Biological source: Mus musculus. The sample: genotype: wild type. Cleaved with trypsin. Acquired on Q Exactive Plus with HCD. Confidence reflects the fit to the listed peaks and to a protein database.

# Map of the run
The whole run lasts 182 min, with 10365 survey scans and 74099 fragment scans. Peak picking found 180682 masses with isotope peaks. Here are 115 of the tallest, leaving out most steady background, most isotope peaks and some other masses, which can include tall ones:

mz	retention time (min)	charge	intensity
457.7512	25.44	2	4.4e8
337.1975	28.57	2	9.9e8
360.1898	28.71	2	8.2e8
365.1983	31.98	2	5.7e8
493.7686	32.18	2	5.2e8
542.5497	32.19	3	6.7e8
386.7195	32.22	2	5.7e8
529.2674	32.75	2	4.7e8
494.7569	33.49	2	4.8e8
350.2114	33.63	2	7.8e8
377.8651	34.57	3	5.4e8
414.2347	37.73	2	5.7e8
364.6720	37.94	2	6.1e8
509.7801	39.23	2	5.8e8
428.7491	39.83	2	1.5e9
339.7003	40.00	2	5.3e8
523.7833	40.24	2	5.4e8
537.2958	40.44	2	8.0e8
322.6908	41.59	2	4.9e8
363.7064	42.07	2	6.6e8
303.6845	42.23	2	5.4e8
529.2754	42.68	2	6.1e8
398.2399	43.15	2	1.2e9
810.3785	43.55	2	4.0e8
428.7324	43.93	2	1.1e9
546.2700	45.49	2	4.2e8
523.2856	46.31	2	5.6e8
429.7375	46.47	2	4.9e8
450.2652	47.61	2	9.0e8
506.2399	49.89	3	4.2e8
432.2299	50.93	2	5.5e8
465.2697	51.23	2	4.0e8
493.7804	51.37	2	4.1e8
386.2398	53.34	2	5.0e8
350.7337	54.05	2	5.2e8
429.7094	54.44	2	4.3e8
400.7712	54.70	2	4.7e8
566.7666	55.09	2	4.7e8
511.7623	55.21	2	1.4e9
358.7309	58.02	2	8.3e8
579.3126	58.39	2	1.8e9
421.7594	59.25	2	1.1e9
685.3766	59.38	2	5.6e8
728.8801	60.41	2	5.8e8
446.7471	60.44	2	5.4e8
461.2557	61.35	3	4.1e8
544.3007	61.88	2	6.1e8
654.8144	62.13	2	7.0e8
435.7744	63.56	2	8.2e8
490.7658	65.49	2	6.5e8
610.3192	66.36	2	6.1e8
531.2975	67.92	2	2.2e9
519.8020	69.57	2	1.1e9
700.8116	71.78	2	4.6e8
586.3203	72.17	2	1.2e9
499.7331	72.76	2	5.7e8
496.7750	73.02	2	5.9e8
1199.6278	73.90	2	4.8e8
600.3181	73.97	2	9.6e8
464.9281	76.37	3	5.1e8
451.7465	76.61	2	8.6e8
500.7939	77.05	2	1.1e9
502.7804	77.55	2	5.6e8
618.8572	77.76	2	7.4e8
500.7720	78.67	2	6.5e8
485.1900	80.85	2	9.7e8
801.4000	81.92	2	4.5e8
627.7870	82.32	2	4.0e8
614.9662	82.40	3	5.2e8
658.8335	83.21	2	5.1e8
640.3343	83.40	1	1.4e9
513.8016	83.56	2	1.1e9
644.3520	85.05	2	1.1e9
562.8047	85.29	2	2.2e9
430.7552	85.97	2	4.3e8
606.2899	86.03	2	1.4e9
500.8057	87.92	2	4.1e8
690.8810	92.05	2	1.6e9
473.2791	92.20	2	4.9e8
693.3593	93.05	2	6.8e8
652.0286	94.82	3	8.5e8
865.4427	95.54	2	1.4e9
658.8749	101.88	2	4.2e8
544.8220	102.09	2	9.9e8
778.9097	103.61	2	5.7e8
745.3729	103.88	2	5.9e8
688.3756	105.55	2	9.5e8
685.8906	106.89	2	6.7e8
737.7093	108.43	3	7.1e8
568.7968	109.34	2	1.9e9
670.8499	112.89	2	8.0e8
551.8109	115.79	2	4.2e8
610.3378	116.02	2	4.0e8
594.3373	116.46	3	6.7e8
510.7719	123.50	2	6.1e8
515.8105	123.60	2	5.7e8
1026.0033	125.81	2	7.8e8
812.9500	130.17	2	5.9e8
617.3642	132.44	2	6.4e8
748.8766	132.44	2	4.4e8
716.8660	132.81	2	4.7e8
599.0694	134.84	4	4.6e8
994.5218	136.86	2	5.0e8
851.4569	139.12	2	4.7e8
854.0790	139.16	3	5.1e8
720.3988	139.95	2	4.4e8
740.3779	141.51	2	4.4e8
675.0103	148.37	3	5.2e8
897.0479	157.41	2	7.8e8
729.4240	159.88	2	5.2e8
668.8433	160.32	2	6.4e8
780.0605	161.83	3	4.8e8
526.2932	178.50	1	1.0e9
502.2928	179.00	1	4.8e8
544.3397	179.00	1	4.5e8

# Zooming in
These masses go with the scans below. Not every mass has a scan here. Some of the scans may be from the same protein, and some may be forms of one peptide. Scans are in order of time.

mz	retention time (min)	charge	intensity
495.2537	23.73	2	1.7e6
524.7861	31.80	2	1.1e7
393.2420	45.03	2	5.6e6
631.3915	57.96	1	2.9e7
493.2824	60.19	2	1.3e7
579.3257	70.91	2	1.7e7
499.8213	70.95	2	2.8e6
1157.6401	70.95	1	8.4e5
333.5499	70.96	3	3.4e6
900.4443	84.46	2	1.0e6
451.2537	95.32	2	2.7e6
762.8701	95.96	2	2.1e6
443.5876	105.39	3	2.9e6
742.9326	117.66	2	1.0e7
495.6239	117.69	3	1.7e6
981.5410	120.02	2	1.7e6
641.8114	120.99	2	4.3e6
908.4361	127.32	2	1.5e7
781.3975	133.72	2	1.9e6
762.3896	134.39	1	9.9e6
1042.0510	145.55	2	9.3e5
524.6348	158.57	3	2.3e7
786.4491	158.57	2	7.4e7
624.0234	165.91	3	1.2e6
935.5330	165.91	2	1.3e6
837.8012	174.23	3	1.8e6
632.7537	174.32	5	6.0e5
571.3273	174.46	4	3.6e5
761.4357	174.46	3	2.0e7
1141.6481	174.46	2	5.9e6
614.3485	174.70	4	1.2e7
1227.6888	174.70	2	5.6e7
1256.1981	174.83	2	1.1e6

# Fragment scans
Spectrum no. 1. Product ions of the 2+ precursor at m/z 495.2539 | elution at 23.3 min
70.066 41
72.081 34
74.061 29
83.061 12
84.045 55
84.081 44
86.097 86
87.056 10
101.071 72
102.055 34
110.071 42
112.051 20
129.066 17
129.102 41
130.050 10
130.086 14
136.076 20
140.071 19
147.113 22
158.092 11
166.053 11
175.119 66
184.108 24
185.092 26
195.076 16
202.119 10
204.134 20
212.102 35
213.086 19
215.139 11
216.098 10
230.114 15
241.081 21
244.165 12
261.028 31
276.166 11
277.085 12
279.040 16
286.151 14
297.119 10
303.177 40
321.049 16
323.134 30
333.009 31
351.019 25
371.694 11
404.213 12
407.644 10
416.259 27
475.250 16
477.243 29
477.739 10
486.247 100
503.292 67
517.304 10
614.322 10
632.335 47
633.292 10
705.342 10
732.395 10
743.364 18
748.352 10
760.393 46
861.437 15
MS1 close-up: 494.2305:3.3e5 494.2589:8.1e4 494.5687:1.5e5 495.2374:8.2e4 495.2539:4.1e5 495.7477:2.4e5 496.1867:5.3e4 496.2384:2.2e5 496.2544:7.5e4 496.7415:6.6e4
Ranking:
1. QTQESIQR, 99%
Protein: Putative monooxygenase p33MONOX (P33monox, Q9DBN4)
Fragment assignments: prec-H2O++ (486.25) | immonium L/I (86.10) | a1 (101.07) | y4 (503.29) | y1 (175.12) | immonium E-H2O (84.05) | y5 (632.34) | y6 (760.39) | y2 (303.18) | b2-H2O (212.10) | immonium E (102.06) | immonium T (74.06) | y3 (416.26) | b2-NH3 (213.09) | y6-NH3 (743.36) | b2 (230.11) | y7 (861.44) | y2-NH3 (286.15) | y1-NH3 (158.09) | y6-H2O++ (371.69) | y5-H2O (614.32) | a2 (202.12)

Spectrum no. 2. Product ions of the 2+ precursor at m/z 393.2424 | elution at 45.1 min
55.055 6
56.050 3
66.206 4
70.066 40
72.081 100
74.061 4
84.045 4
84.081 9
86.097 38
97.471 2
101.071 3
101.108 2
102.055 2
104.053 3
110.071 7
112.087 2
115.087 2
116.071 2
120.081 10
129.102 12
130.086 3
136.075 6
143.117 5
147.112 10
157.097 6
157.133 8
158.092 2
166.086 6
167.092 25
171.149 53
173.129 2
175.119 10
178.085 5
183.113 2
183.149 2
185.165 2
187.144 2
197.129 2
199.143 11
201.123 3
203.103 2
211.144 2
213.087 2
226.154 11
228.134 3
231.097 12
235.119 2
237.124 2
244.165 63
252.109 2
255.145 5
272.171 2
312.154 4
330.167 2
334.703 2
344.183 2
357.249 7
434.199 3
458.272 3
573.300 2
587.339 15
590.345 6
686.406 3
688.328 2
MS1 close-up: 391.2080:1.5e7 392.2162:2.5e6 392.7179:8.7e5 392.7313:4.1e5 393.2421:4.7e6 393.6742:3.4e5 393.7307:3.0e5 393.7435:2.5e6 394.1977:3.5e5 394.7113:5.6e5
Ranking:
1. VVTEIPK, 90%
2. VTEVIPK, 5%
Protein: 60 kDa heat shock protein, mitochondrial (Hspd1, P63038)
Fragment assignments for the leading candidate: immonium V (72.08) | y2 (244.17) | a2 (171.15) | immonium P (70.07) | immonium L/I (86.10) | y5 (587.34) | TE internal (231.10) | y1-H2O (129.10) | b2 (199.14) | y2-H2O (226.15) | y1 (147.11) | immonium K-NH3 (84.08) | y3 (357.25) | immonium E-H2O (84.05) | immonium T (74.06) | VTE-H2O internal (312.15) | VT internal (201.12) | y1-NH3 (130.09) | y6 (686.41) | VTE internal (330.17) | VT-H2O internal (183.11) | TE-H2O internal (213.09) | IP-CO internal (183.15) | immonium K (101.11) | y6-H2O++ (334.70) | immonium E (102.06) | VT-CO internal (173.13) | IP internal (211.14) | TE-CO internal (203.10) | TEI internal (344.18)

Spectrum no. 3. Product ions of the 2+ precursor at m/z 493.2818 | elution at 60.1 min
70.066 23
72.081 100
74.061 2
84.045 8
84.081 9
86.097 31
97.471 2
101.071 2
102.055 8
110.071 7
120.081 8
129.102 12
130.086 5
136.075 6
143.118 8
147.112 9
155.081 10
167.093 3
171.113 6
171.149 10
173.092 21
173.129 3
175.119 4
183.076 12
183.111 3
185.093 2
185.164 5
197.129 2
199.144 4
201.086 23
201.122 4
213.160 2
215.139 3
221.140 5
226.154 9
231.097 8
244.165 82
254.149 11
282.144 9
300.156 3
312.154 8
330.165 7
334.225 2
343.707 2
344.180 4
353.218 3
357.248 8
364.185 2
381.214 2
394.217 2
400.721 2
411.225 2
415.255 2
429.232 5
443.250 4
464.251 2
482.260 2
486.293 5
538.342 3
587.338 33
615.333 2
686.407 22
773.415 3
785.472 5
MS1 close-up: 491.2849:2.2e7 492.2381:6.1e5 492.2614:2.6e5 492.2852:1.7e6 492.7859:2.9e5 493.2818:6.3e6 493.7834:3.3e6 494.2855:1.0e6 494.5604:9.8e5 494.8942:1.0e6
Relative to scan 2, this peptide measures about 200.08 Da heavier. The peaks in common include scan 2's y1, y2, y3, y5 and y6.
Ranking:
1. EAVVTEIPK, 99%
Protein: 60 kDa heat shock protein, mitochondrial (Hspd1, P63038)
Fragment assignments: immonium V (72.08) | y2 (244.17) | y5 (587.34) | immonium L/I (86.10) | immonium P (70.07) | b2 (201.09) | y6 (686.41) | a2 (173.09) | b2-H2O (183.08) | y1-H2O (129.10) | VV-CO internal (171.15) | immonium K-NH3 (84.08) | y1 (147.11) | b3-H2O (282.14) | y2-H2O (226.15) | a1 (102.06) | immonium E-H2O (84.05) | y3 (357.25) | TE internal (231.10) | VTE-H2O internal (312.15) | AV-CO internal (143.12) | VTE internal (330.17) | AV internal (171.11) | y4 (486.29) | y1-NH3 (130.09) | VVTE internal (429.23) | y7 (785.47) | VV internal (199.14) | TEI internal (344.18) | VT internal (201.12) | VTEI internal (443.25) | VT-H2O internal (183.11) | b3 (300.16) | VT-CO internal (173.13) | b4-H2O (381.21) | b5-H2O (482.26) | immonium T (74.06) | y6++ (343.71)

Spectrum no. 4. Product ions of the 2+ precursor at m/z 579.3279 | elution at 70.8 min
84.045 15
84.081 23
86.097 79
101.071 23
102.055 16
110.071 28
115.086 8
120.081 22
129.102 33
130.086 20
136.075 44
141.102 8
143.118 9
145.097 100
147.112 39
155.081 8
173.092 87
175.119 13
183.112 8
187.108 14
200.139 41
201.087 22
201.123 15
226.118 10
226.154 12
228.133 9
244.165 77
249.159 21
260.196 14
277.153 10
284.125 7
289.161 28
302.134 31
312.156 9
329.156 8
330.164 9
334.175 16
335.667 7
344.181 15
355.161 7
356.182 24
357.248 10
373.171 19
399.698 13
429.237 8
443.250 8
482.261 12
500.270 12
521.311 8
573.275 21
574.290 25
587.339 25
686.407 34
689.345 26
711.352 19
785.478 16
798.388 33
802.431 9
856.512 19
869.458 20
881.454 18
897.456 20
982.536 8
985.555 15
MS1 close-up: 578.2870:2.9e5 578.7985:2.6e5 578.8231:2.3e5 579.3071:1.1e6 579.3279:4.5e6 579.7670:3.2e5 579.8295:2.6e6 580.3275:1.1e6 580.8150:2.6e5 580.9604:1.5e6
Compared with scan 3, this peptide measures about 172.09 Da heavier. Shared peaks include scan 3's y1, y2, y3, y5, y6 and y7. Shifted by that mass: that scan's b2 to 373.17 (b4 here).
Ranking:
1. TAEAVVTEIPK, 99%
Protein: 60 kDa heat shock protein, mitochondrial (Hspd1, P63038)
Fragment assignments: a2 (145.10) | b2 (173.09) | immonium L/I (86.10) | y2 (244.17) | y1 (147.11) | y6 (686.41) | y1-H2O (129.10) | b3 (302.13) | y5 (587.34) | immonium K-NH3 (84.08) | AE internal (201.09) | y1-NH3 (130.09) | y8 (856.51) | b4 (373.17) | y7 (785.48) | immonium E (102.06) | y9 (985.56) | VT internal (201.12) | immonium E-H2O (84.05) | TEI internal (344.18) | y2-H2O (226.15) | y3 (357.25) | VTE internal (330.16) | VTE-H2O internal (312.16) | VVTE internal (429.24) | VT-H2O internal (183.11) | VTEI internal (443.25) | b2-H2O (155.08) | b3-H2O (284.13) | b4-H2O (355.16)

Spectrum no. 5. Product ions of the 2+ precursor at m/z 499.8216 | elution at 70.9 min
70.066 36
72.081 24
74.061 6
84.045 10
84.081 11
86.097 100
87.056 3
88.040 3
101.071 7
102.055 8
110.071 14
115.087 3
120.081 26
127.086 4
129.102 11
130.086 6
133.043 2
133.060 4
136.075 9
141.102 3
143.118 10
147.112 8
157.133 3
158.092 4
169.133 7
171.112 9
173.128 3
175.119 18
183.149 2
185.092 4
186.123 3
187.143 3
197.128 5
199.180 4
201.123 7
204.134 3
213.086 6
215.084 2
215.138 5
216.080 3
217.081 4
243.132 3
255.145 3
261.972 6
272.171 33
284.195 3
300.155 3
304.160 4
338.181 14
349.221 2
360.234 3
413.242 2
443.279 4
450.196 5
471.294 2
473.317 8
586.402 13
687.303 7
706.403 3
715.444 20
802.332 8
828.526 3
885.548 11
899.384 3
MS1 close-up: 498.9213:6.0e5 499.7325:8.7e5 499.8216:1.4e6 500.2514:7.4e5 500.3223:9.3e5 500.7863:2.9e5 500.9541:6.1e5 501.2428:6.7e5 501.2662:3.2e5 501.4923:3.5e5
Ranking:
1. IGIEIIK(+57.02)R, 90%
Protein: 60 kDa heat shock protein, mitochondrial (Hspd1, P63038)
Fragment assignments: immonium L/I (86.10) | y5 (715.44) | y1 (175.12) | y4 (586.40) | y7 (885.55) | immonium E-H2O (84.05) | a2 (143.12) | b2 (171.11) | immonium E (102.06) | y3 (473.32) | y1-NH3 (158.09) | y7++ (443.28) | y2 (360.23) | GIE internal (300.16) | y6 (828.53) | b3 (284.20) | y5-H2O++ (349.22) | b4 (413.24)

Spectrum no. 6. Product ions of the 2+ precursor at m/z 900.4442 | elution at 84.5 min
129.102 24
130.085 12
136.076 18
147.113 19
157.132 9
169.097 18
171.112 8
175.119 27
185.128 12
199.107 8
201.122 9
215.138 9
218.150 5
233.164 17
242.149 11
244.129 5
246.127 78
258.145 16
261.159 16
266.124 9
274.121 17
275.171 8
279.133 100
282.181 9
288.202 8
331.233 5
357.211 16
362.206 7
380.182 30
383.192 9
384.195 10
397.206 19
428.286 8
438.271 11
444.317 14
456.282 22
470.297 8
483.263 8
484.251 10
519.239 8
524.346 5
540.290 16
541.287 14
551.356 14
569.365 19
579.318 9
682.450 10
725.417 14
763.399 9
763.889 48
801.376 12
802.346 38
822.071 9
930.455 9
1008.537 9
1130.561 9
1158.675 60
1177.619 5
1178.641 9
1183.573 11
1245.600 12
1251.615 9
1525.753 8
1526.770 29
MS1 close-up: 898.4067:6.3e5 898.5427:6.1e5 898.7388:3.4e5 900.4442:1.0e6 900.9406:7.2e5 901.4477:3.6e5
Ranking:
1. C(+57.02)IPALDSLKPAN(+0.98)EDQK, 95%
Protein: 60 kDa heat shock protein, mitochondrial (Hspd1, P63038)
Fragment assignments: a2 (246.13) | y14++ (763.89) | y7 (802.35) | y14 (1526.77) | y1-H2O (129.10) | PALD internal (397.21) | y1 (147.11) | b2 (274.12) | y2-NH3 (258.15) | y11 (1245.60) | y1-NH3 (130.09) | IPA internal (282.18) | y8 (930.46) | y10 (1130.56) | y4 (519.24) | y2 (275.17)

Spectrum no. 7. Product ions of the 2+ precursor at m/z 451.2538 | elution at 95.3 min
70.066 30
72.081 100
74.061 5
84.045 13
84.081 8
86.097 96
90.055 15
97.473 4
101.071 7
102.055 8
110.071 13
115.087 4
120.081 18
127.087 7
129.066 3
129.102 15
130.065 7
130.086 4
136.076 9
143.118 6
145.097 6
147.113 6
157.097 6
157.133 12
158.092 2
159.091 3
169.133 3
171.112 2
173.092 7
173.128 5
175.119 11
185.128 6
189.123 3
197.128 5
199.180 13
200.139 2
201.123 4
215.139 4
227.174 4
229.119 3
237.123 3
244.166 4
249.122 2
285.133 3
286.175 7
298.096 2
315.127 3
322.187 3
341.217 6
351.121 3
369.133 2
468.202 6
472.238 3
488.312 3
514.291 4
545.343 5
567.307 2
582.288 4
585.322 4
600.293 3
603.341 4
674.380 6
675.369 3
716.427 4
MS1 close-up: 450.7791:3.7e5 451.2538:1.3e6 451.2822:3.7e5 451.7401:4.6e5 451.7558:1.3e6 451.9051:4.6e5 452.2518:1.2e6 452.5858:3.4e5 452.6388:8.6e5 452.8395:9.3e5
Ranking:
1. TALLDAAGVA, 75%
Protein: 60 kDa heat shock protein, mitochondrial (Hspd1, P63038), if the peptide is right
Fragment assignments: immonium V (72.08) | immonium L/I (86.10) | GV-CO internal (129.10) | y1 (90.06) | LL-CO internal (199.18) | AL-CO internal (157.13) | AG-CO internal (101.07) | b2 (173.09) | b3 (286.18) | AL internal (185.13) | a2 (145.10) | GV internal (157.10) | a1 (74.06) | b6 (585.32) | LL internal (227.17) | LD-CO internal (201.12) | b5 (514.29) | y2 (189.12) | LD internal (229.12) | AG internal (129.07) | DAAG internal (315.13) | y2-H2O (171.11) | b6-H2O (567.31)

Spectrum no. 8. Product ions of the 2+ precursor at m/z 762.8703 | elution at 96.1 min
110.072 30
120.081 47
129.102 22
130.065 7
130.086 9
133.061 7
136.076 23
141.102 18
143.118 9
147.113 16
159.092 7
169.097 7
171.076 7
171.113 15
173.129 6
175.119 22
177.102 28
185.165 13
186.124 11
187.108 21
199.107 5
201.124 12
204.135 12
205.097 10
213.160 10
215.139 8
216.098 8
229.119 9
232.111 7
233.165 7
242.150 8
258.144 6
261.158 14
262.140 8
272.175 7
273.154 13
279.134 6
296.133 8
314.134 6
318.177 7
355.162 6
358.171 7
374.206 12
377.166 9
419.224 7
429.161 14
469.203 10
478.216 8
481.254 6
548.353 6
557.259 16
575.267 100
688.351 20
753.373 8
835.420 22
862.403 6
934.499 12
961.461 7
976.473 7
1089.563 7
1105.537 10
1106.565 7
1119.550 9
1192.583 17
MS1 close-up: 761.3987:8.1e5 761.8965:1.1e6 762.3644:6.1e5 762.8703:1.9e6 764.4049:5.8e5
Ranking:
1. GFQSGNVFLPTDDK, 99%
Protein: aldose reductase (Akr1b10, Q8BIV6)
Fragment assignments: y5 (575.27) | immonium F (120.08) | a2 (177.10) | y1-H2O (129.10) | y7 (835.42) | y6 (688.35) | y11 (1192.58) | y1 (147.11) | y5-H2O (557.26) | PTDD internal (429.16) | b2 (205.10) | y3 (377.17) | y1-NH3 (130.09) | y2 (262.14) | y4 (478.22) | SGNV internal (358.17) | PTD internal (314.13)

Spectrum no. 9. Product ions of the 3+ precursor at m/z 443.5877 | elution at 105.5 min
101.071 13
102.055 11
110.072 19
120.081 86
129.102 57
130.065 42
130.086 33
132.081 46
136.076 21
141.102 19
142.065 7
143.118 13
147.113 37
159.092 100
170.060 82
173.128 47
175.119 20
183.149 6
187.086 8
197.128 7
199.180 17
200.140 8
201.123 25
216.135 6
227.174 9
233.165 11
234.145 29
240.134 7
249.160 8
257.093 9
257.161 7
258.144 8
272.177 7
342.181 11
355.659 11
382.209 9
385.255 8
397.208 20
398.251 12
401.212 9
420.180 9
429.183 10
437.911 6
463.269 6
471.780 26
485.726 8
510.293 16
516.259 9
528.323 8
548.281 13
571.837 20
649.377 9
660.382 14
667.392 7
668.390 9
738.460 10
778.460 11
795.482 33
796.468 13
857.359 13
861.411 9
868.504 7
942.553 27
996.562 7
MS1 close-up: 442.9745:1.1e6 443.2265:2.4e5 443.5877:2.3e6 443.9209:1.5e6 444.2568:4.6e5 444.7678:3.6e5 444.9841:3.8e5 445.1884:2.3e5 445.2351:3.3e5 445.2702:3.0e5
Ranking:
1. WSLFGPRPLQK, 99%
Protein: Putative monooxygenase p33MONOX (P33monox, Q9DBN4)
Fragment assignments: immonium W (159.09) | immonium F (120.08) | y1-H2O (129.10) | y1 (147.11) | y7 (795.48) | y1-NH3 (130.09) | y8 (942.55) | y8++ (471.78) | y10++ (571.84) | immonium Q (101.07) | y7-NH3 (778.46) | y6 (738.46) | b4-H2O (516.26) | y2-NH3 (258.14) | y9++ (528.32) | y2-H2O (257.16) | y8-NH3++ (463.27) | prec-NH3+++ (437.91)

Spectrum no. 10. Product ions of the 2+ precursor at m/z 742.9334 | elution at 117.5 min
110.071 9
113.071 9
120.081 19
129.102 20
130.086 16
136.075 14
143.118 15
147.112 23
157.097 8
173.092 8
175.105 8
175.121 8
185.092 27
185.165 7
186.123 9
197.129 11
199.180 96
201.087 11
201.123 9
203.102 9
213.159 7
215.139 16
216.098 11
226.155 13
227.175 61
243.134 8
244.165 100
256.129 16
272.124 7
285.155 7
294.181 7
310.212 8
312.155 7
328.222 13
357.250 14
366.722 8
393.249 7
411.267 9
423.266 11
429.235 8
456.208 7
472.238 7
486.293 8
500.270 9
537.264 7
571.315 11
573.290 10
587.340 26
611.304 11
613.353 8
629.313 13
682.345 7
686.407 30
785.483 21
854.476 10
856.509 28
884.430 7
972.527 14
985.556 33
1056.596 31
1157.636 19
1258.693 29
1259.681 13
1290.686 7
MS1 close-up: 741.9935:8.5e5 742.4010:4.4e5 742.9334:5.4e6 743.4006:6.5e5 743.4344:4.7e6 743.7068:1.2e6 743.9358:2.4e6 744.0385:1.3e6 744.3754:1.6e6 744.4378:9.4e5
Relative to scan 4, this peptide measures about 327.21 Da heavier. Shared peaks include scan 4's y1, y2, y3, y5, y6, y7, y8 and y9.
Ranking:
1. LLTTAEAVVTEIPK, 99%
Protein: 60 kDa heat shock protein, mitochondrial (Hspd1, P63038)
Fragment assignments: y2 (244.17) | a2 (199.18) | b2 (227.18) | y9 (985.56) | y10 (1056.60) | y6 (686.41) | y12 (1258.69) | y8 (856.51) | TT-H2O internal (185.09) | y5 (587.34) | y1 (147.11) | y7 (785.48) | y1-H2O (129.10) | y11 (1157.64) | LT internal (215.14) | y1-NH3 (130.09) | y3 (357.25) | b3 (328.22) | y2-H2O (226.16) | LT-H2O internal (197.13) | AE internal (201.09) | TT internal (203.10) | VT internal (201.12) | b3-H2O (310.21) | VVTE internal (429.24) | y4 (486.29) | TA internal (173.09) | EI internal (243.13) | AEA internal (272.12)

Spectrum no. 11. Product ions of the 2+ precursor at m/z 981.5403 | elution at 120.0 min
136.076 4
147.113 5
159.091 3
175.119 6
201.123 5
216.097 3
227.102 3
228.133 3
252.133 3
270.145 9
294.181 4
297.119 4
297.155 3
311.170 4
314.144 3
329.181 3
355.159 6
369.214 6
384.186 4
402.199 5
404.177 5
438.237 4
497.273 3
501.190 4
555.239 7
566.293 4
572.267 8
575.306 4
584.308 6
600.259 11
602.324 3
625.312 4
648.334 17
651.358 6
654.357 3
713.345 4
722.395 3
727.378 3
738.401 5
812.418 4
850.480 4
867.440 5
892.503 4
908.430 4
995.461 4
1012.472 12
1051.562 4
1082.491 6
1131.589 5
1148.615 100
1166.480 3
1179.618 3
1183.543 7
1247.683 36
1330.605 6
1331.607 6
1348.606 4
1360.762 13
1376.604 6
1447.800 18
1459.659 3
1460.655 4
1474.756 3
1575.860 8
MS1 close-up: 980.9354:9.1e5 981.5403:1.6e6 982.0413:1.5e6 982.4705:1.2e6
Ranking:
1. ISSVQSIVPALEIANAH(+57.02)R, 70%
Protein: 60 kDa heat shock protein, mitochondrial (Hspd1, P63038), if the peptide is right
Fragment assignments: y10 (1148.62) | y11 (1247.68) | y13 (1447.80) | y12 (1360.76) | b3-H2O (270.15) | y14 (1575.86) | y1 (175.12) | b4-H2O (369.21) | b6-H2O (584.31) | y6 (738.40) | SSVQ internal (402.20) | b2 (201.12) | y10-NH3 (1131.59) | y7 (867.44) | QSI-H2O internal (311.17) | y10-NH3++ (566.29) | y5 (625.31) | y9 (1051.56) | QSI internal (329.18) | VQ internal (228.13) | QS internal (216.10) | b5-H2O (497.27)

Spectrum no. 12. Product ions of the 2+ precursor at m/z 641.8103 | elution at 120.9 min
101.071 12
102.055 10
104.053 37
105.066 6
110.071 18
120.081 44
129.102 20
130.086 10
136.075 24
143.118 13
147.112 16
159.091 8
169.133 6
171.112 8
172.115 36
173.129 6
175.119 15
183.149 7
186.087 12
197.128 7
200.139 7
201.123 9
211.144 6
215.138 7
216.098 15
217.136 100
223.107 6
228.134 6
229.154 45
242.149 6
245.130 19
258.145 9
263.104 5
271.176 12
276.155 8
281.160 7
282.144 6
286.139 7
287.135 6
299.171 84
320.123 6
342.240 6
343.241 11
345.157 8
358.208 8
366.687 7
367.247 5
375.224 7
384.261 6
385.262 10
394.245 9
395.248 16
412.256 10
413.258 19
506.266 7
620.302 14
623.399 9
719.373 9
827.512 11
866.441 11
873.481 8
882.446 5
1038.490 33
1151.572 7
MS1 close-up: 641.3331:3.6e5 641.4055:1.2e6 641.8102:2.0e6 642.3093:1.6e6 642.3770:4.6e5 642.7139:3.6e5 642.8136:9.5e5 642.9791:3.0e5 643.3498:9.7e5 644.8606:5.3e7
Ranking:
1. MLGDFVNMVEK, 99%
Protein: 60 kDa heat shock protein, mitochondrial (Hspd1, P63038)
Fragment assignments: a2 (217.14) | immonium F (120.08) | immonium M (104.05) | y9 (1038.49) | y1-H2O (129.10) | b2 (245.13) | y1 (147.11) | y5 (620.30) | y7 (866.44) | immonium E (102.06) | y1-NH3 (130.09) | y6 (719.37) | y2-H2O (258.15) | y2 (276.16) | VNM internal (345.16) | LGD internal (286.14) | y3 (375.22) | y4 (506.27) | y10 (1151.57) | GDF internal (320.12)

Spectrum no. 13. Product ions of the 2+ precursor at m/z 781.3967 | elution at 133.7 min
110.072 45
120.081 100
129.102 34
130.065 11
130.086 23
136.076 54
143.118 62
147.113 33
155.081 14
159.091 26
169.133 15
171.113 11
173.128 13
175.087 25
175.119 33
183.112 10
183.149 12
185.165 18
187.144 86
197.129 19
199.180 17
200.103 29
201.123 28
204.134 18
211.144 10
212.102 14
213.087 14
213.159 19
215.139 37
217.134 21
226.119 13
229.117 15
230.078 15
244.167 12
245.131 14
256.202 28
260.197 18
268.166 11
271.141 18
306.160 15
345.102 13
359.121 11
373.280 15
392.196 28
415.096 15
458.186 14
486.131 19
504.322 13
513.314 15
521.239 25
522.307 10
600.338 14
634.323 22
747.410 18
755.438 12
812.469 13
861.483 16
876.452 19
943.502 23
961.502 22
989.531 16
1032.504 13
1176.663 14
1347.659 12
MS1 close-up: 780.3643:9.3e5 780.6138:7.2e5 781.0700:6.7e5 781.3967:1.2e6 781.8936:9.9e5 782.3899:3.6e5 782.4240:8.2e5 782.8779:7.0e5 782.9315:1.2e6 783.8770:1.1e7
Ranking:
1. TLNDELEIIEGM(+57.02)K, 70%
Protein: 60 kDa heat shock protein, mitochondrial (Hspd1, P63038), if the peptide is right
Fragment assignments: a2 (187.14) | b2 (215.14) | y1-H2O (129.10) | y1 (147.11) | y3 (392.20) | y4 (521.24) | y1-NH3 (130.09) | y5 (634.32) | y7 (876.45) | b2-H2O (197.13) | y6 (747.41) | y8 (989.53) | NDE internal (359.12)

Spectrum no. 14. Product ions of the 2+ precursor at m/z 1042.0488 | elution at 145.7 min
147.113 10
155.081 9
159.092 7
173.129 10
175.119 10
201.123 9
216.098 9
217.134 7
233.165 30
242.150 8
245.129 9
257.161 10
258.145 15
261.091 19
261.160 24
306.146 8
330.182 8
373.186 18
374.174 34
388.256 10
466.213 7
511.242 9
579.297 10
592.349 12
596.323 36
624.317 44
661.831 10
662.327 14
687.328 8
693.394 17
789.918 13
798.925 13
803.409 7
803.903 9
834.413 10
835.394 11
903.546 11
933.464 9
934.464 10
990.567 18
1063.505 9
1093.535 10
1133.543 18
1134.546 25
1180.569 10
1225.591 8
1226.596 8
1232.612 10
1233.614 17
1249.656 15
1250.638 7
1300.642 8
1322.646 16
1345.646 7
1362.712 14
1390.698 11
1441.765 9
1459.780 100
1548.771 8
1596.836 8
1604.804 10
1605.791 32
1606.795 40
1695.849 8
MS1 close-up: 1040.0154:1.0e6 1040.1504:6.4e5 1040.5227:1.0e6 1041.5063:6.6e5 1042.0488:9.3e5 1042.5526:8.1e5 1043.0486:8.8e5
Ranking:
1. MELLHPLGSDSPITGFLQK, 99%
Protein: Methylmalonyl-CoA epimerase, mitochondrial (Mcee, Q9D1I5)
Fragment assignments: y14 (1459.78) | b5 (624.32) | a5 (596.32) | b3 (374.17) | FL-CO internal (233.17) | FL internal (261.16) | b2 (261.09) | y9 (990.57) | y6 (693.39) | y12 (1249.66) | y2-NH3 (258.15) | y13 (1362.71) | y15++ (798.93) | y15-H2O++ (789.92) | y5 (592.35) | b13 (1390.70) | b10 (1093.54) | y1 (147.11) | y3 (388.26) | b11 (1180.57) | y12-NH3 (1232.61) | y2-H2O (257.16) | y14-H2O (1441.77) | y15 (1596.84) | b16 (1695.85) | TGF internal (306.15) | LQ internal (242.15) | b15 (1548.77)

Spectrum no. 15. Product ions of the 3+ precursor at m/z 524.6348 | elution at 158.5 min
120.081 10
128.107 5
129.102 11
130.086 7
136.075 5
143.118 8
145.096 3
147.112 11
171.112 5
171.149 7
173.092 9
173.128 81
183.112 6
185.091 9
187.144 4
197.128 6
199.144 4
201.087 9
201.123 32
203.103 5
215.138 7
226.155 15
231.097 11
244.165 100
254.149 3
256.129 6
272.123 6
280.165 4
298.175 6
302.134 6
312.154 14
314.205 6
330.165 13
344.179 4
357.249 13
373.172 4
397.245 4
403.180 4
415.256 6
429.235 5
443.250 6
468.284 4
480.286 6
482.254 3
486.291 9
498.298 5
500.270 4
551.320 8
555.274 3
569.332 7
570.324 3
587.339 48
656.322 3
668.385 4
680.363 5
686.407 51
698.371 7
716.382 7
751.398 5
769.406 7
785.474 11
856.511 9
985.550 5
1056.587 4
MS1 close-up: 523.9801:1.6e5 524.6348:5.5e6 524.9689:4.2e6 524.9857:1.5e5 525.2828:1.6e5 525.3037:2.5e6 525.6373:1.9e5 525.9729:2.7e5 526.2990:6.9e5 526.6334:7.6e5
Compared with scan 10, this peptide measures about 87.03 Da heavier. Recurring here: that scan's y1, y2, y3, y4, y6, y7, y8 and y10. Moved by the same mass: that scan's b2 to 314.21 (b3 here), b3 to 415.26 (b4 here).
Ranking:
1. SLLTTAEAVVTEIPK, 99%
Protein: 60 kDa heat shock protein, mitochondrial (Hspd1, P63038)
Fragment assignments: y2 (244.17) | a2 (173.13) | y6 (686.41) | b6 (587.34) | b2 (201.12) | y2-H2O (226.16) | VTE-H2O internal (312.15) | VTE internal (330.17) | y3 (357.25) | y1-H2O (129.10) | y7 (785.47) | y1 (147.11) | TE internal (231.10) | y8 (856.51) | y4 (486.29) | AE internal (201.09) | TT-H2O internal (185.09) | TA internal (173.09) | AV-CO internal (143.12) | LT internal (215.14) | b6-H2O (569.33) | b7-H2O (698.37) | VV-CO internal (171.15) | b7 (716.38) | b8-H2O (769.41) | y1-NH3 (130.09) | b4 (415.26) | b2-H2O (183.11) | LT-H2O internal (197.13) | TAE internal (302.13) | b3 (314.21) | AEA internal (272.12) | VTEI internal (443.25) | AV internal (171.11) | b10 (985.55) | TT internal (203.10) | VVTE internal (429.24) | TAEA internal (373.17) | b4-H2O (397.25) | TEI internal (344.18) | VV internal (199.14) | LT-CO internal (187.14) | y4-H2O (468.28) | TTAE internal (403.18) | y10 (1056.59) | TA-CO internal (145.10)

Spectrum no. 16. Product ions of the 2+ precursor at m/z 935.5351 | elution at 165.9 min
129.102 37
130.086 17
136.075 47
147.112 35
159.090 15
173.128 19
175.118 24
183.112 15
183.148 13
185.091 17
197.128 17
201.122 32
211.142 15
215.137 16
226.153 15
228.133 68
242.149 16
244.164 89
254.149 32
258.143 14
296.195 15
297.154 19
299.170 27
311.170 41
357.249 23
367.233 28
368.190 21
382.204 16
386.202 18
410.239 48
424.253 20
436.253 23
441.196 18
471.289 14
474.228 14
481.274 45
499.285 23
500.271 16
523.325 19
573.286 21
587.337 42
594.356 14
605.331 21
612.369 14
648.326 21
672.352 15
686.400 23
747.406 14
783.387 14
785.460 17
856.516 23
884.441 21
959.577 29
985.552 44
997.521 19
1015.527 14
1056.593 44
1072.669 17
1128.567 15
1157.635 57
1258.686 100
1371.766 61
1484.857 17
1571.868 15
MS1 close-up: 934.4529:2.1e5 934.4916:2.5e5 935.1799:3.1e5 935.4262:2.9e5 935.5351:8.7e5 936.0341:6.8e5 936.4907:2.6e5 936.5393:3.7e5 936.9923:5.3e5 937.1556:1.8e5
Compared with scan 15, the neutral mass is about 298.17 Da heavier. The peaks in common include scan 15's y1, y2, y3, y6, y8 and y10. Moved by the same mass: scan 15's b2 to 499.29 (b6 here), b3 to 612.37 (b7 here).
Ranking:
1. AGVASLLTTAEAVVTEIPK, 99%
Protein: 60 kDa heat shock protein, mitochondrial (Hspd1, P63038)
Fragment assignments: y12 (1258.69) | y2 (244.16) | b3 (228.13) | y13 (1371.77) | y11 (1157.64) | b6-H2O (481.27) | y10 (1056.59) | y9 (985.55) | y5 (587.34) | y1-H2O (129.10) | y1 (147.11) | SL internal (201.12) | b4 (299.17) | y6 (686.40) | y8 (856.52) | b6 (499.29) | y3 (357.25) | b5-H2O (368.19) | SL-CO internal (173.13) | b5 (386.20) | LT-H2O internal (197.13) | y1-NH3 (130.09) | y14 (1484.86) | LT internal (215.14) | y15 (1571.87) | y2-H2O (226.15) | IP internal (211.14) | SL-H2O internal (183.11) | b7-H2O (594.36) | VAS internal (258.14) | a6 (471.29) | b7 (612.37) | IP-CO internal (183.15)

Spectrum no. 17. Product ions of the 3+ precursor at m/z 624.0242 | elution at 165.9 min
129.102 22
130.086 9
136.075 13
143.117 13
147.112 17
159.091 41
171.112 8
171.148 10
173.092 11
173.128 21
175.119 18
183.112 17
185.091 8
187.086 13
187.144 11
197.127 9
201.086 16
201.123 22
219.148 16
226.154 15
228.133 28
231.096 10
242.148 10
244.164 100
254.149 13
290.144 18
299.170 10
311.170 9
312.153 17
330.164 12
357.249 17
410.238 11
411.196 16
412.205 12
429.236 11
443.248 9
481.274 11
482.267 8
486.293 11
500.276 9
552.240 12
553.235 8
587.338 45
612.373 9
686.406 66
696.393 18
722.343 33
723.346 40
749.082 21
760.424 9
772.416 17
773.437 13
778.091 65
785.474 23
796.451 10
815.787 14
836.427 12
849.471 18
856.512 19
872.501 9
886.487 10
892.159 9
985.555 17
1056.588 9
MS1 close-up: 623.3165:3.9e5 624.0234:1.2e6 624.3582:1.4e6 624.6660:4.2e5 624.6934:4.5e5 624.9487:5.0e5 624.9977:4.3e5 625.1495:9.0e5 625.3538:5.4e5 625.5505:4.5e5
The same neutral mass as scan 16, at another charge and at about the same time. Recurring here: that scan's y1, y2, y3, y5, y6, y8, y9 and y10.
Ranking:
1. AGVASLLTTAEAVVTEIPK, 99%
Protein: 60 kDa heat shock protein, mitochondrial (Hspd1, P63038)
Fragment assignments: y2 (244.16) | y6 (686.41) | y5 (587.34) | b3 (228.13) | y7 (785.47) | y1-H2O (129.10) | y8 (856.51) | y3 (357.25) | y9 (985.56) | VTE-H2O internal (312.15) | y1 (147.11) | y2-H2O (226.15) | VTE internal (330.16) | VVTE internal (429.24) | b6-H2O (481.27) | y4 (486.29) | b4 (299.17) | b9-H2O (796.45) | y1-NH3 (130.09) | VTEI internal (443.25) | b7 (612.37) | y10 (1056.59)

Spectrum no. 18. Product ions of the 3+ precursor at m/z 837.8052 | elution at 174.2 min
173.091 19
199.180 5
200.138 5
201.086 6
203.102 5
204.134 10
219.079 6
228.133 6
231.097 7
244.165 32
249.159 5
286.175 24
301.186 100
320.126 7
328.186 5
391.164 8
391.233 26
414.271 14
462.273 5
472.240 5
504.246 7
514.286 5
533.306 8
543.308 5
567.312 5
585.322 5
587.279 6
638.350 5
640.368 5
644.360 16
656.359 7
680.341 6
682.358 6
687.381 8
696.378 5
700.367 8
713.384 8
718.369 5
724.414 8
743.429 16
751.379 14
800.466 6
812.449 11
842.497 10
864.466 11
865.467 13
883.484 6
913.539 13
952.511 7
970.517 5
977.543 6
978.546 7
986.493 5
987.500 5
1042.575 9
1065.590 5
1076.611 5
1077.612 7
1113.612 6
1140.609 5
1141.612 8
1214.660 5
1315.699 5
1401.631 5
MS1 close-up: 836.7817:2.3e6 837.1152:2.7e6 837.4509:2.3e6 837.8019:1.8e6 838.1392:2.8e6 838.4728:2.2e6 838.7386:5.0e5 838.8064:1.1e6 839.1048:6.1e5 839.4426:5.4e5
Ranking: no reliable match

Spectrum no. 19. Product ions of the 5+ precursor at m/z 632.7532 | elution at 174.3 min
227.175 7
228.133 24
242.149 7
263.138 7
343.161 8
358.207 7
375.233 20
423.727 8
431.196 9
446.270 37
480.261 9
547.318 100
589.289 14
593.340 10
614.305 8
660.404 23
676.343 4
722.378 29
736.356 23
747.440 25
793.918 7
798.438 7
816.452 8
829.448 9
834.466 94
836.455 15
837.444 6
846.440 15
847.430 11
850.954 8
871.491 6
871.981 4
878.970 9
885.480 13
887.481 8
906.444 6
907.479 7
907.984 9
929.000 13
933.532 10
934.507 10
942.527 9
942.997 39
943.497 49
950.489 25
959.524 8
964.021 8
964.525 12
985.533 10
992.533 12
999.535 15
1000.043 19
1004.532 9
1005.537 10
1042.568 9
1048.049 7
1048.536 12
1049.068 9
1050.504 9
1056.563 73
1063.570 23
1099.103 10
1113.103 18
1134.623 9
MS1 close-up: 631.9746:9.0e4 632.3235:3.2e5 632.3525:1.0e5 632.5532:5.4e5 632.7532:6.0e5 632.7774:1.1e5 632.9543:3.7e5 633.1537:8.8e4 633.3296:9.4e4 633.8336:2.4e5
Ranking:
1. NLDIERPTYTNLNRLIGQIVSSITASLR picked at isotope +2, 99%
Protein: Tubulin alpha-1A chain (Tuba1a, P68369) (or a close relative)
Fragment assignments: y5 (547.32) | y8 (834.47) | b18++ (1056.56) | y4 (446.27) | y7 (747.44) | b2 (228.13) | y6 (660.40) | y3 (375.23) | b19++ (1113.10) | b17++ (992.53) | b16++ iso1 (964.53) | y9 (933.53) | b15++ iso1 (907.98) | b16++ (964.02) | b3 (343.16) | y8-H2O (816.45) | b18-NH3++ (1048.05) | QI internal (242.15) | b15++ (907.48) | LI internal (227.18) | y3-NH3 (358.21)

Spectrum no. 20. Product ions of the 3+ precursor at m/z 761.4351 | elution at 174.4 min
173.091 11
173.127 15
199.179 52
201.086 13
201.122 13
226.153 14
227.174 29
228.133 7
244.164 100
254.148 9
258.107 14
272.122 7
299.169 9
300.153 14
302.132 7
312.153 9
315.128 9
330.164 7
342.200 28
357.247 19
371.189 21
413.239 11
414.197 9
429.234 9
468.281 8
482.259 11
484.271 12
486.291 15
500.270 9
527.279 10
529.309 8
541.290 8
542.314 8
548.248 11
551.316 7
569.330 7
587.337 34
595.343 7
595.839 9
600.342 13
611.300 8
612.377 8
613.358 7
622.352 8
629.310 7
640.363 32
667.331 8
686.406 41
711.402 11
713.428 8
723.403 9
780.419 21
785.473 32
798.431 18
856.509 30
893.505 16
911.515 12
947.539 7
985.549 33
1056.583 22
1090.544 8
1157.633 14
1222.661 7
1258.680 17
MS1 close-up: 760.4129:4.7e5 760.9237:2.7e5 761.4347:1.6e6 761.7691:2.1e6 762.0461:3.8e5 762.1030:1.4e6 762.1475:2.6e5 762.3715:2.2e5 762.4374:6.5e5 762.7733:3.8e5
Relative to scan 16, this peptide measures about 412.23 Da heavier. Recurring here: scan 16's y3, y5, y6, y8, y9, y10, y11 and y12. Moved by the same mass: scan 16's b3 to 640.36 (b7 here), b4 to 711.40 (b8 here), b5 to 798.43 (b9 here), b6 to 911.52 (b10 here).
Ranking:
1. LLDAAGVASLLTTAEAVVTEIPK, 99%
Protein: 60 kDa heat shock protein, mitochondrial (Hspd1, P63038)
Fragment assignments: y2 (244.16) | a2 (199.18) | y6 (686.41) | y5 (587.34) | y9 (985.55) | b7 (640.36) | y7 (785.47) | y8 (856.51) | b2 (227.17) | b3 (342.20) | y10 (1056.58) | b9-H2O (780.42) | LDAA internal (371.19) | y3 (357.25) | b9 (798.43) | y12 (1258.68) | b10-H2O (893.51) | y4 (486.29) | SL-CO internal (173.13) | y11 (1157.63) | y2-H2O (226.15) | DAA internal (258.11) | LDA internal (300.15) | SL internal (201.12) | AE internal (201.09) | b10 (911.52) | b5 (484.27) | TA internal (173.09) | b8 (711.40) | b4 (413.24) | DAAG internal (315.13) | VTE-H2O internal (312.15) | VVTE internal (429.23) | AAGV internal (299.17) | b7-H2O (622.35) | b6 (541.29) | y4-H2O (468.28) | AGV internal (228.13) | TAE internal (302.13) | VTE internal (330.16) | y5-H2O (569.33) | AEA internal (272.12)

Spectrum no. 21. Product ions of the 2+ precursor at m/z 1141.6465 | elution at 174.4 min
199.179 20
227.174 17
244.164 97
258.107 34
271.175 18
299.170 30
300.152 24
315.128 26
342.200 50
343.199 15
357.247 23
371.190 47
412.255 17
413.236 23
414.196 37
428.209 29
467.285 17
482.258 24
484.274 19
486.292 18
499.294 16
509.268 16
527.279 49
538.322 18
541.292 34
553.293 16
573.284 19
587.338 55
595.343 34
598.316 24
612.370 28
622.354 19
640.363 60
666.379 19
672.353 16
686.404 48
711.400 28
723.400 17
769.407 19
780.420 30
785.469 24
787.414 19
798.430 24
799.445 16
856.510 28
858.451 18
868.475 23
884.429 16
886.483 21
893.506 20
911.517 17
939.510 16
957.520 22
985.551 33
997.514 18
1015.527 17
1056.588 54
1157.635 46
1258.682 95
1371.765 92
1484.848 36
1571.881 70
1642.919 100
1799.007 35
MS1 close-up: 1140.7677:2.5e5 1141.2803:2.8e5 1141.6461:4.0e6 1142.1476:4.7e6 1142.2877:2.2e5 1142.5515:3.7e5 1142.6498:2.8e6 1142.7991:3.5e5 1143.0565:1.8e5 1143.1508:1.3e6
The same neutral mass as scan 20, at another charge and at about the same time. The peaks in common include that scan's y5, y6, y7, y8, y9, y10, y11 and y12.
Ranking:
1. LLDAAGVASLLTTAEAVVTEIPK, 99%
Protein: 60 kDa heat shock protein, mitochondrial (Hspd1, P63038)
Fragment assignments: y16 (1642.92) | y2 (244.16) | y12 (1258.68) | y13 (1371.77) | y15 (1571.88) | b7 (640.36) | y5 (587.34) | y10 (1056.59) | b3 (342.20) | y6 (686.40) | LDAA internal (371.19) | y11 (1157.64) | y14 (1484.85) | y18 (1799.01) | b6 (541.29) | DAA internal (258.11) | y9 (985.55) | b9-H2O (780.42) | AAGV internal (299.17) | a7 (612.37) | b8 (711.40) | y8 (856.51) | DAAG internal (315.13) | b9 (798.43) | LDA internal (300.15) | y7 (785.47) | y3 (357.25) | b4 (413.24) | b10-H2O (893.51) | a2 (199.18) | b7-H2O (622.35) | b5 (484.27) | y4 (486.29) | b10 (911.52) | b2 (227.17)

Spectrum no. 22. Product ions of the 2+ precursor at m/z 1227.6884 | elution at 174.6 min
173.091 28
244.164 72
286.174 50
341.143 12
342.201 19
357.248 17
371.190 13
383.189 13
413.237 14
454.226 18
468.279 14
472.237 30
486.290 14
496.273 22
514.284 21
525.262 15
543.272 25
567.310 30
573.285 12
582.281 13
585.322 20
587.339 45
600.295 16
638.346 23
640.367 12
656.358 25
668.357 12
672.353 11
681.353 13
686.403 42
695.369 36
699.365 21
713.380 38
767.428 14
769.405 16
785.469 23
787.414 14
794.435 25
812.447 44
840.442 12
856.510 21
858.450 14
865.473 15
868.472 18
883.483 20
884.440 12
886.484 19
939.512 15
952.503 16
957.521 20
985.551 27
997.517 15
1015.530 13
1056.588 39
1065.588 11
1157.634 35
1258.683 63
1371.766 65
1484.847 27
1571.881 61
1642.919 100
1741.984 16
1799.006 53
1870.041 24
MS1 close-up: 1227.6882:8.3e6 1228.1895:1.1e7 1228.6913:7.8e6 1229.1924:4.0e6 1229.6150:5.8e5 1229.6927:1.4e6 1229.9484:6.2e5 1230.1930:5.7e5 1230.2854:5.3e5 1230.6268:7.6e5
Relative to scan 20, this peptide measures about 172.08 Da heavier. Recurring here: scan 20's y5, y6, y7, y8, y9, y10, y11 and y12. Moved by the same mass: that scan's b3 to 514.28 (b5 here), b4 to 585.32 (b6 here), b5 to 656.36 (b7 here), b6 to 713.38 (b8 here), b7 to 812.45 (b9 here).
Ranking:
1. TALLDAAGVASLLTTAEAVVTEIPK, 99%
Protein: 60 kDa heat shock protein, mitochondrial (Hspd1, P63038)
Fragment assignments: y16 (1642.92) | y2 (244.16) | y13 (1371.77) | y12 (1258.68) | y15 (1571.88) | y18 (1799.01) | b3 (286.17) | y5 (587.34) | b9 (812.45) | y6 (686.40) | y10 (1056.59) | b8 (713.38) | b8-H2O (695.37) | y11 (1157.63) | b6-H2O (567.31) | b2 (173.09) | y14 (1484.85) | y9 (985.55) | b7 (656.36) | b9-H2O (794.44) | y19 (1870.04) | b7-H2O (638.35) | y7 (785.47) | b5-H2O (496.27) | y8 (856.51) | b5 (514.28) | b6 (585.32) | b10 (883.48) | LLD internal (342.20) | y3 (357.25) | b11-H2O (952.50) | y17 (1741.98) | b10-H2O (865.47) | y4 (486.29) | y4-H2O (468.28) | ALLD internal (413.24) | LDAA internal (371.19) | b12-H2O (1065.59)

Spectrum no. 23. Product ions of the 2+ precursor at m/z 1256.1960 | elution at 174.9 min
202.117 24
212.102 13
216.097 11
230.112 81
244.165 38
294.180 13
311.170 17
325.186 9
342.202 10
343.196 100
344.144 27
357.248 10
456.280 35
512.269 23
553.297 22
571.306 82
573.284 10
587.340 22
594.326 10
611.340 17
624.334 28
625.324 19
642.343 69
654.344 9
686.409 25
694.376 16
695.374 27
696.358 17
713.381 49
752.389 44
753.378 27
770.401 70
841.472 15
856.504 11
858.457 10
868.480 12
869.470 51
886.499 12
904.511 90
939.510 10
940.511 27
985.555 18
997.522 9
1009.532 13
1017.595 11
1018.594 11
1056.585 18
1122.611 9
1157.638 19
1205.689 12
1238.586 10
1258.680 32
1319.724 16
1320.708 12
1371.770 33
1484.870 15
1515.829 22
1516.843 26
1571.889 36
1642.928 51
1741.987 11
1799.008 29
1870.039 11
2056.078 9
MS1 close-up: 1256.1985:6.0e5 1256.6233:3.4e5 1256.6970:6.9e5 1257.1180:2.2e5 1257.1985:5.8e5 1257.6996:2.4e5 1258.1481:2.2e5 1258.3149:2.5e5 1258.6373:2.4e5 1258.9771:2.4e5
Compared with scan 22, this peptide measures about 57.02 Da heavier. Shared peaks include scan 22's y11, y12, y13, y15, y16, y17, y18 and y19. Shifted by that mass: that scan's b2 to 230.11, b3 to 343.20, b5 to 571.31, b6 to 642.34, b7 to 713.38.
Ranking:
1. (+57.02)-TALLDAAGVASLLTTAEAVVTEIPK, 75%
Protein: 60 kDa heat shock protein, mitochondrial (Hspd1, P63038), if the peptide is right
Fragment assignments: b3 (343.20) | b5 (571.31) | b2 (230.11) | b8 (770.40) | b6 (642.34) | b9 (869.47) | y16 (1642.93) | b7 (713.38) | b8-H2O (752.39) | y2 (244.17) | y15 (1571.89) | b4 (456.28) | y13 (1371.77) | y12 (1258.68) | y18 (1799.01) | b6-H2O (624.33) | b10 (940.51) | b7-H2O (695.37) | y6 (686.41) | a2 (202.12) | y5 (587.34) | b5-H2O (553.30) | y11 (1157.64) | y10 (1056.59) | y9 (985.56) | a9 (841.47) | b2-H2O (212.10) | b11-H2O (1009.53) | y8 (856.50) | y17 (1741.99) | y19 (1870.04) | LLD internal (342.20) | y3 (357.25) | b12-H2O (1122.61) | b3-H2O (325.19)

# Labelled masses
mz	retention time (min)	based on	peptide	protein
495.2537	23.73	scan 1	QTQESIQR	P33monox
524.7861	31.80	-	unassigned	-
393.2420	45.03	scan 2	VVTEIPK	Hspd1
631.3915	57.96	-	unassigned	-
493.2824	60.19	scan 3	EAVVTEIPK	Hspd1
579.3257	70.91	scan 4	TAEAVVTEIPK	Hspd1
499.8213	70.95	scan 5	IGIEIIK(+57.02)R	Hspd1
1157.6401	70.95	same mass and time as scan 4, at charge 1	TAEAVVTEIPK	Hspd1
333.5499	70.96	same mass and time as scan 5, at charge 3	IGIEIIK(+57.02)R	Hspd1
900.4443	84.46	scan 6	C(+57.02)IPALDSLKPAN(+0.98)EDQK	Hspd1
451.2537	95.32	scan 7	TALLDAAGVA (uncertain)	Hspd1, if the peptide is right
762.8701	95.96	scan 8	GFQSGNVFLPTDDK	Akr1b10
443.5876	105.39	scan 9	WSLFGPRPLQK	P33monox
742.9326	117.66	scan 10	LLTTAEAVVTEIPK	Hspd1
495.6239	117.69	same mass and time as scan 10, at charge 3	LLTTAEAVVTEIPK	Hspd1
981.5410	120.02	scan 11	ISSVQSIVPALEIANAH(+57.02)R (uncertain)	Hspd1, if the peptide is right
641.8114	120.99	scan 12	MLGDFVNMVEK	Hspd1
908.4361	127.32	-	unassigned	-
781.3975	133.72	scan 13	TLNDELEIIEGM(+57.02)K (uncertain)	Hspd1, if the peptide is right
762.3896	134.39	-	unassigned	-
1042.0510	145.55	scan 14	MELLHPLGSDSPITGFLQK	Mcee
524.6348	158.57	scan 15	SLLTTAEAVVTEIPK	Hspd1
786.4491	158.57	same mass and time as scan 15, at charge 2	SLLTTAEAVVTEIPK	Hspd1
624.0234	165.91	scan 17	AGVASLLTTAEAVVTEIPK	Hspd1
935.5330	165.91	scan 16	AGVASLLTTAEAVVTEIPK	Hspd1
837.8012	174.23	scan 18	unassigned	-
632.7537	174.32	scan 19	NLDIERPTYTNLNRLIGQIVSSITASLR picked at isotope +2	Tuba1a (or a close relative)
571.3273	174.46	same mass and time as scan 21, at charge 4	LLDAAGVASLLTTAEAVVTEIPK	Hspd1
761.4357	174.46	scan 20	LLDAAGVASLLTTAEAVVTEIPK	Hspd1
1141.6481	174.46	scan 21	LLDAAGVASLLTTAEAVVTEIPK	Hspd1
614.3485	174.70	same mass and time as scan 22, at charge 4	TALLDAAGVASLLTTAEAVVTEIPK	Hspd1
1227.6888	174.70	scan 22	TALLDAAGVASLLTTAEAVVTEIPK	Hspd1
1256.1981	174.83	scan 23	(+57.02)-TALLDAAGVASLLTTAEAVVTEIPK (uncertain)	Hspd1, if the peptide is right

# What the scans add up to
- Scans 1 and 9: 2 peptides of Putative monooxygenase p33MONOX (P33monox, Q9DBN4). These scans cover residues 113-120 and 222-232 of its 303 residues.
- Scans 2, 3, 4, 5, 6, 10, 12, 15, 16, 17, 20, 21 and 22: 11 peptides of 60 kDa heat shock protein, mitochondrial (Hspd1, P63038). These scans cover residues 447-470, 506-516 and 527-551 of its 573 residues. Scans 7, 11, 13 and 23 may belong here too.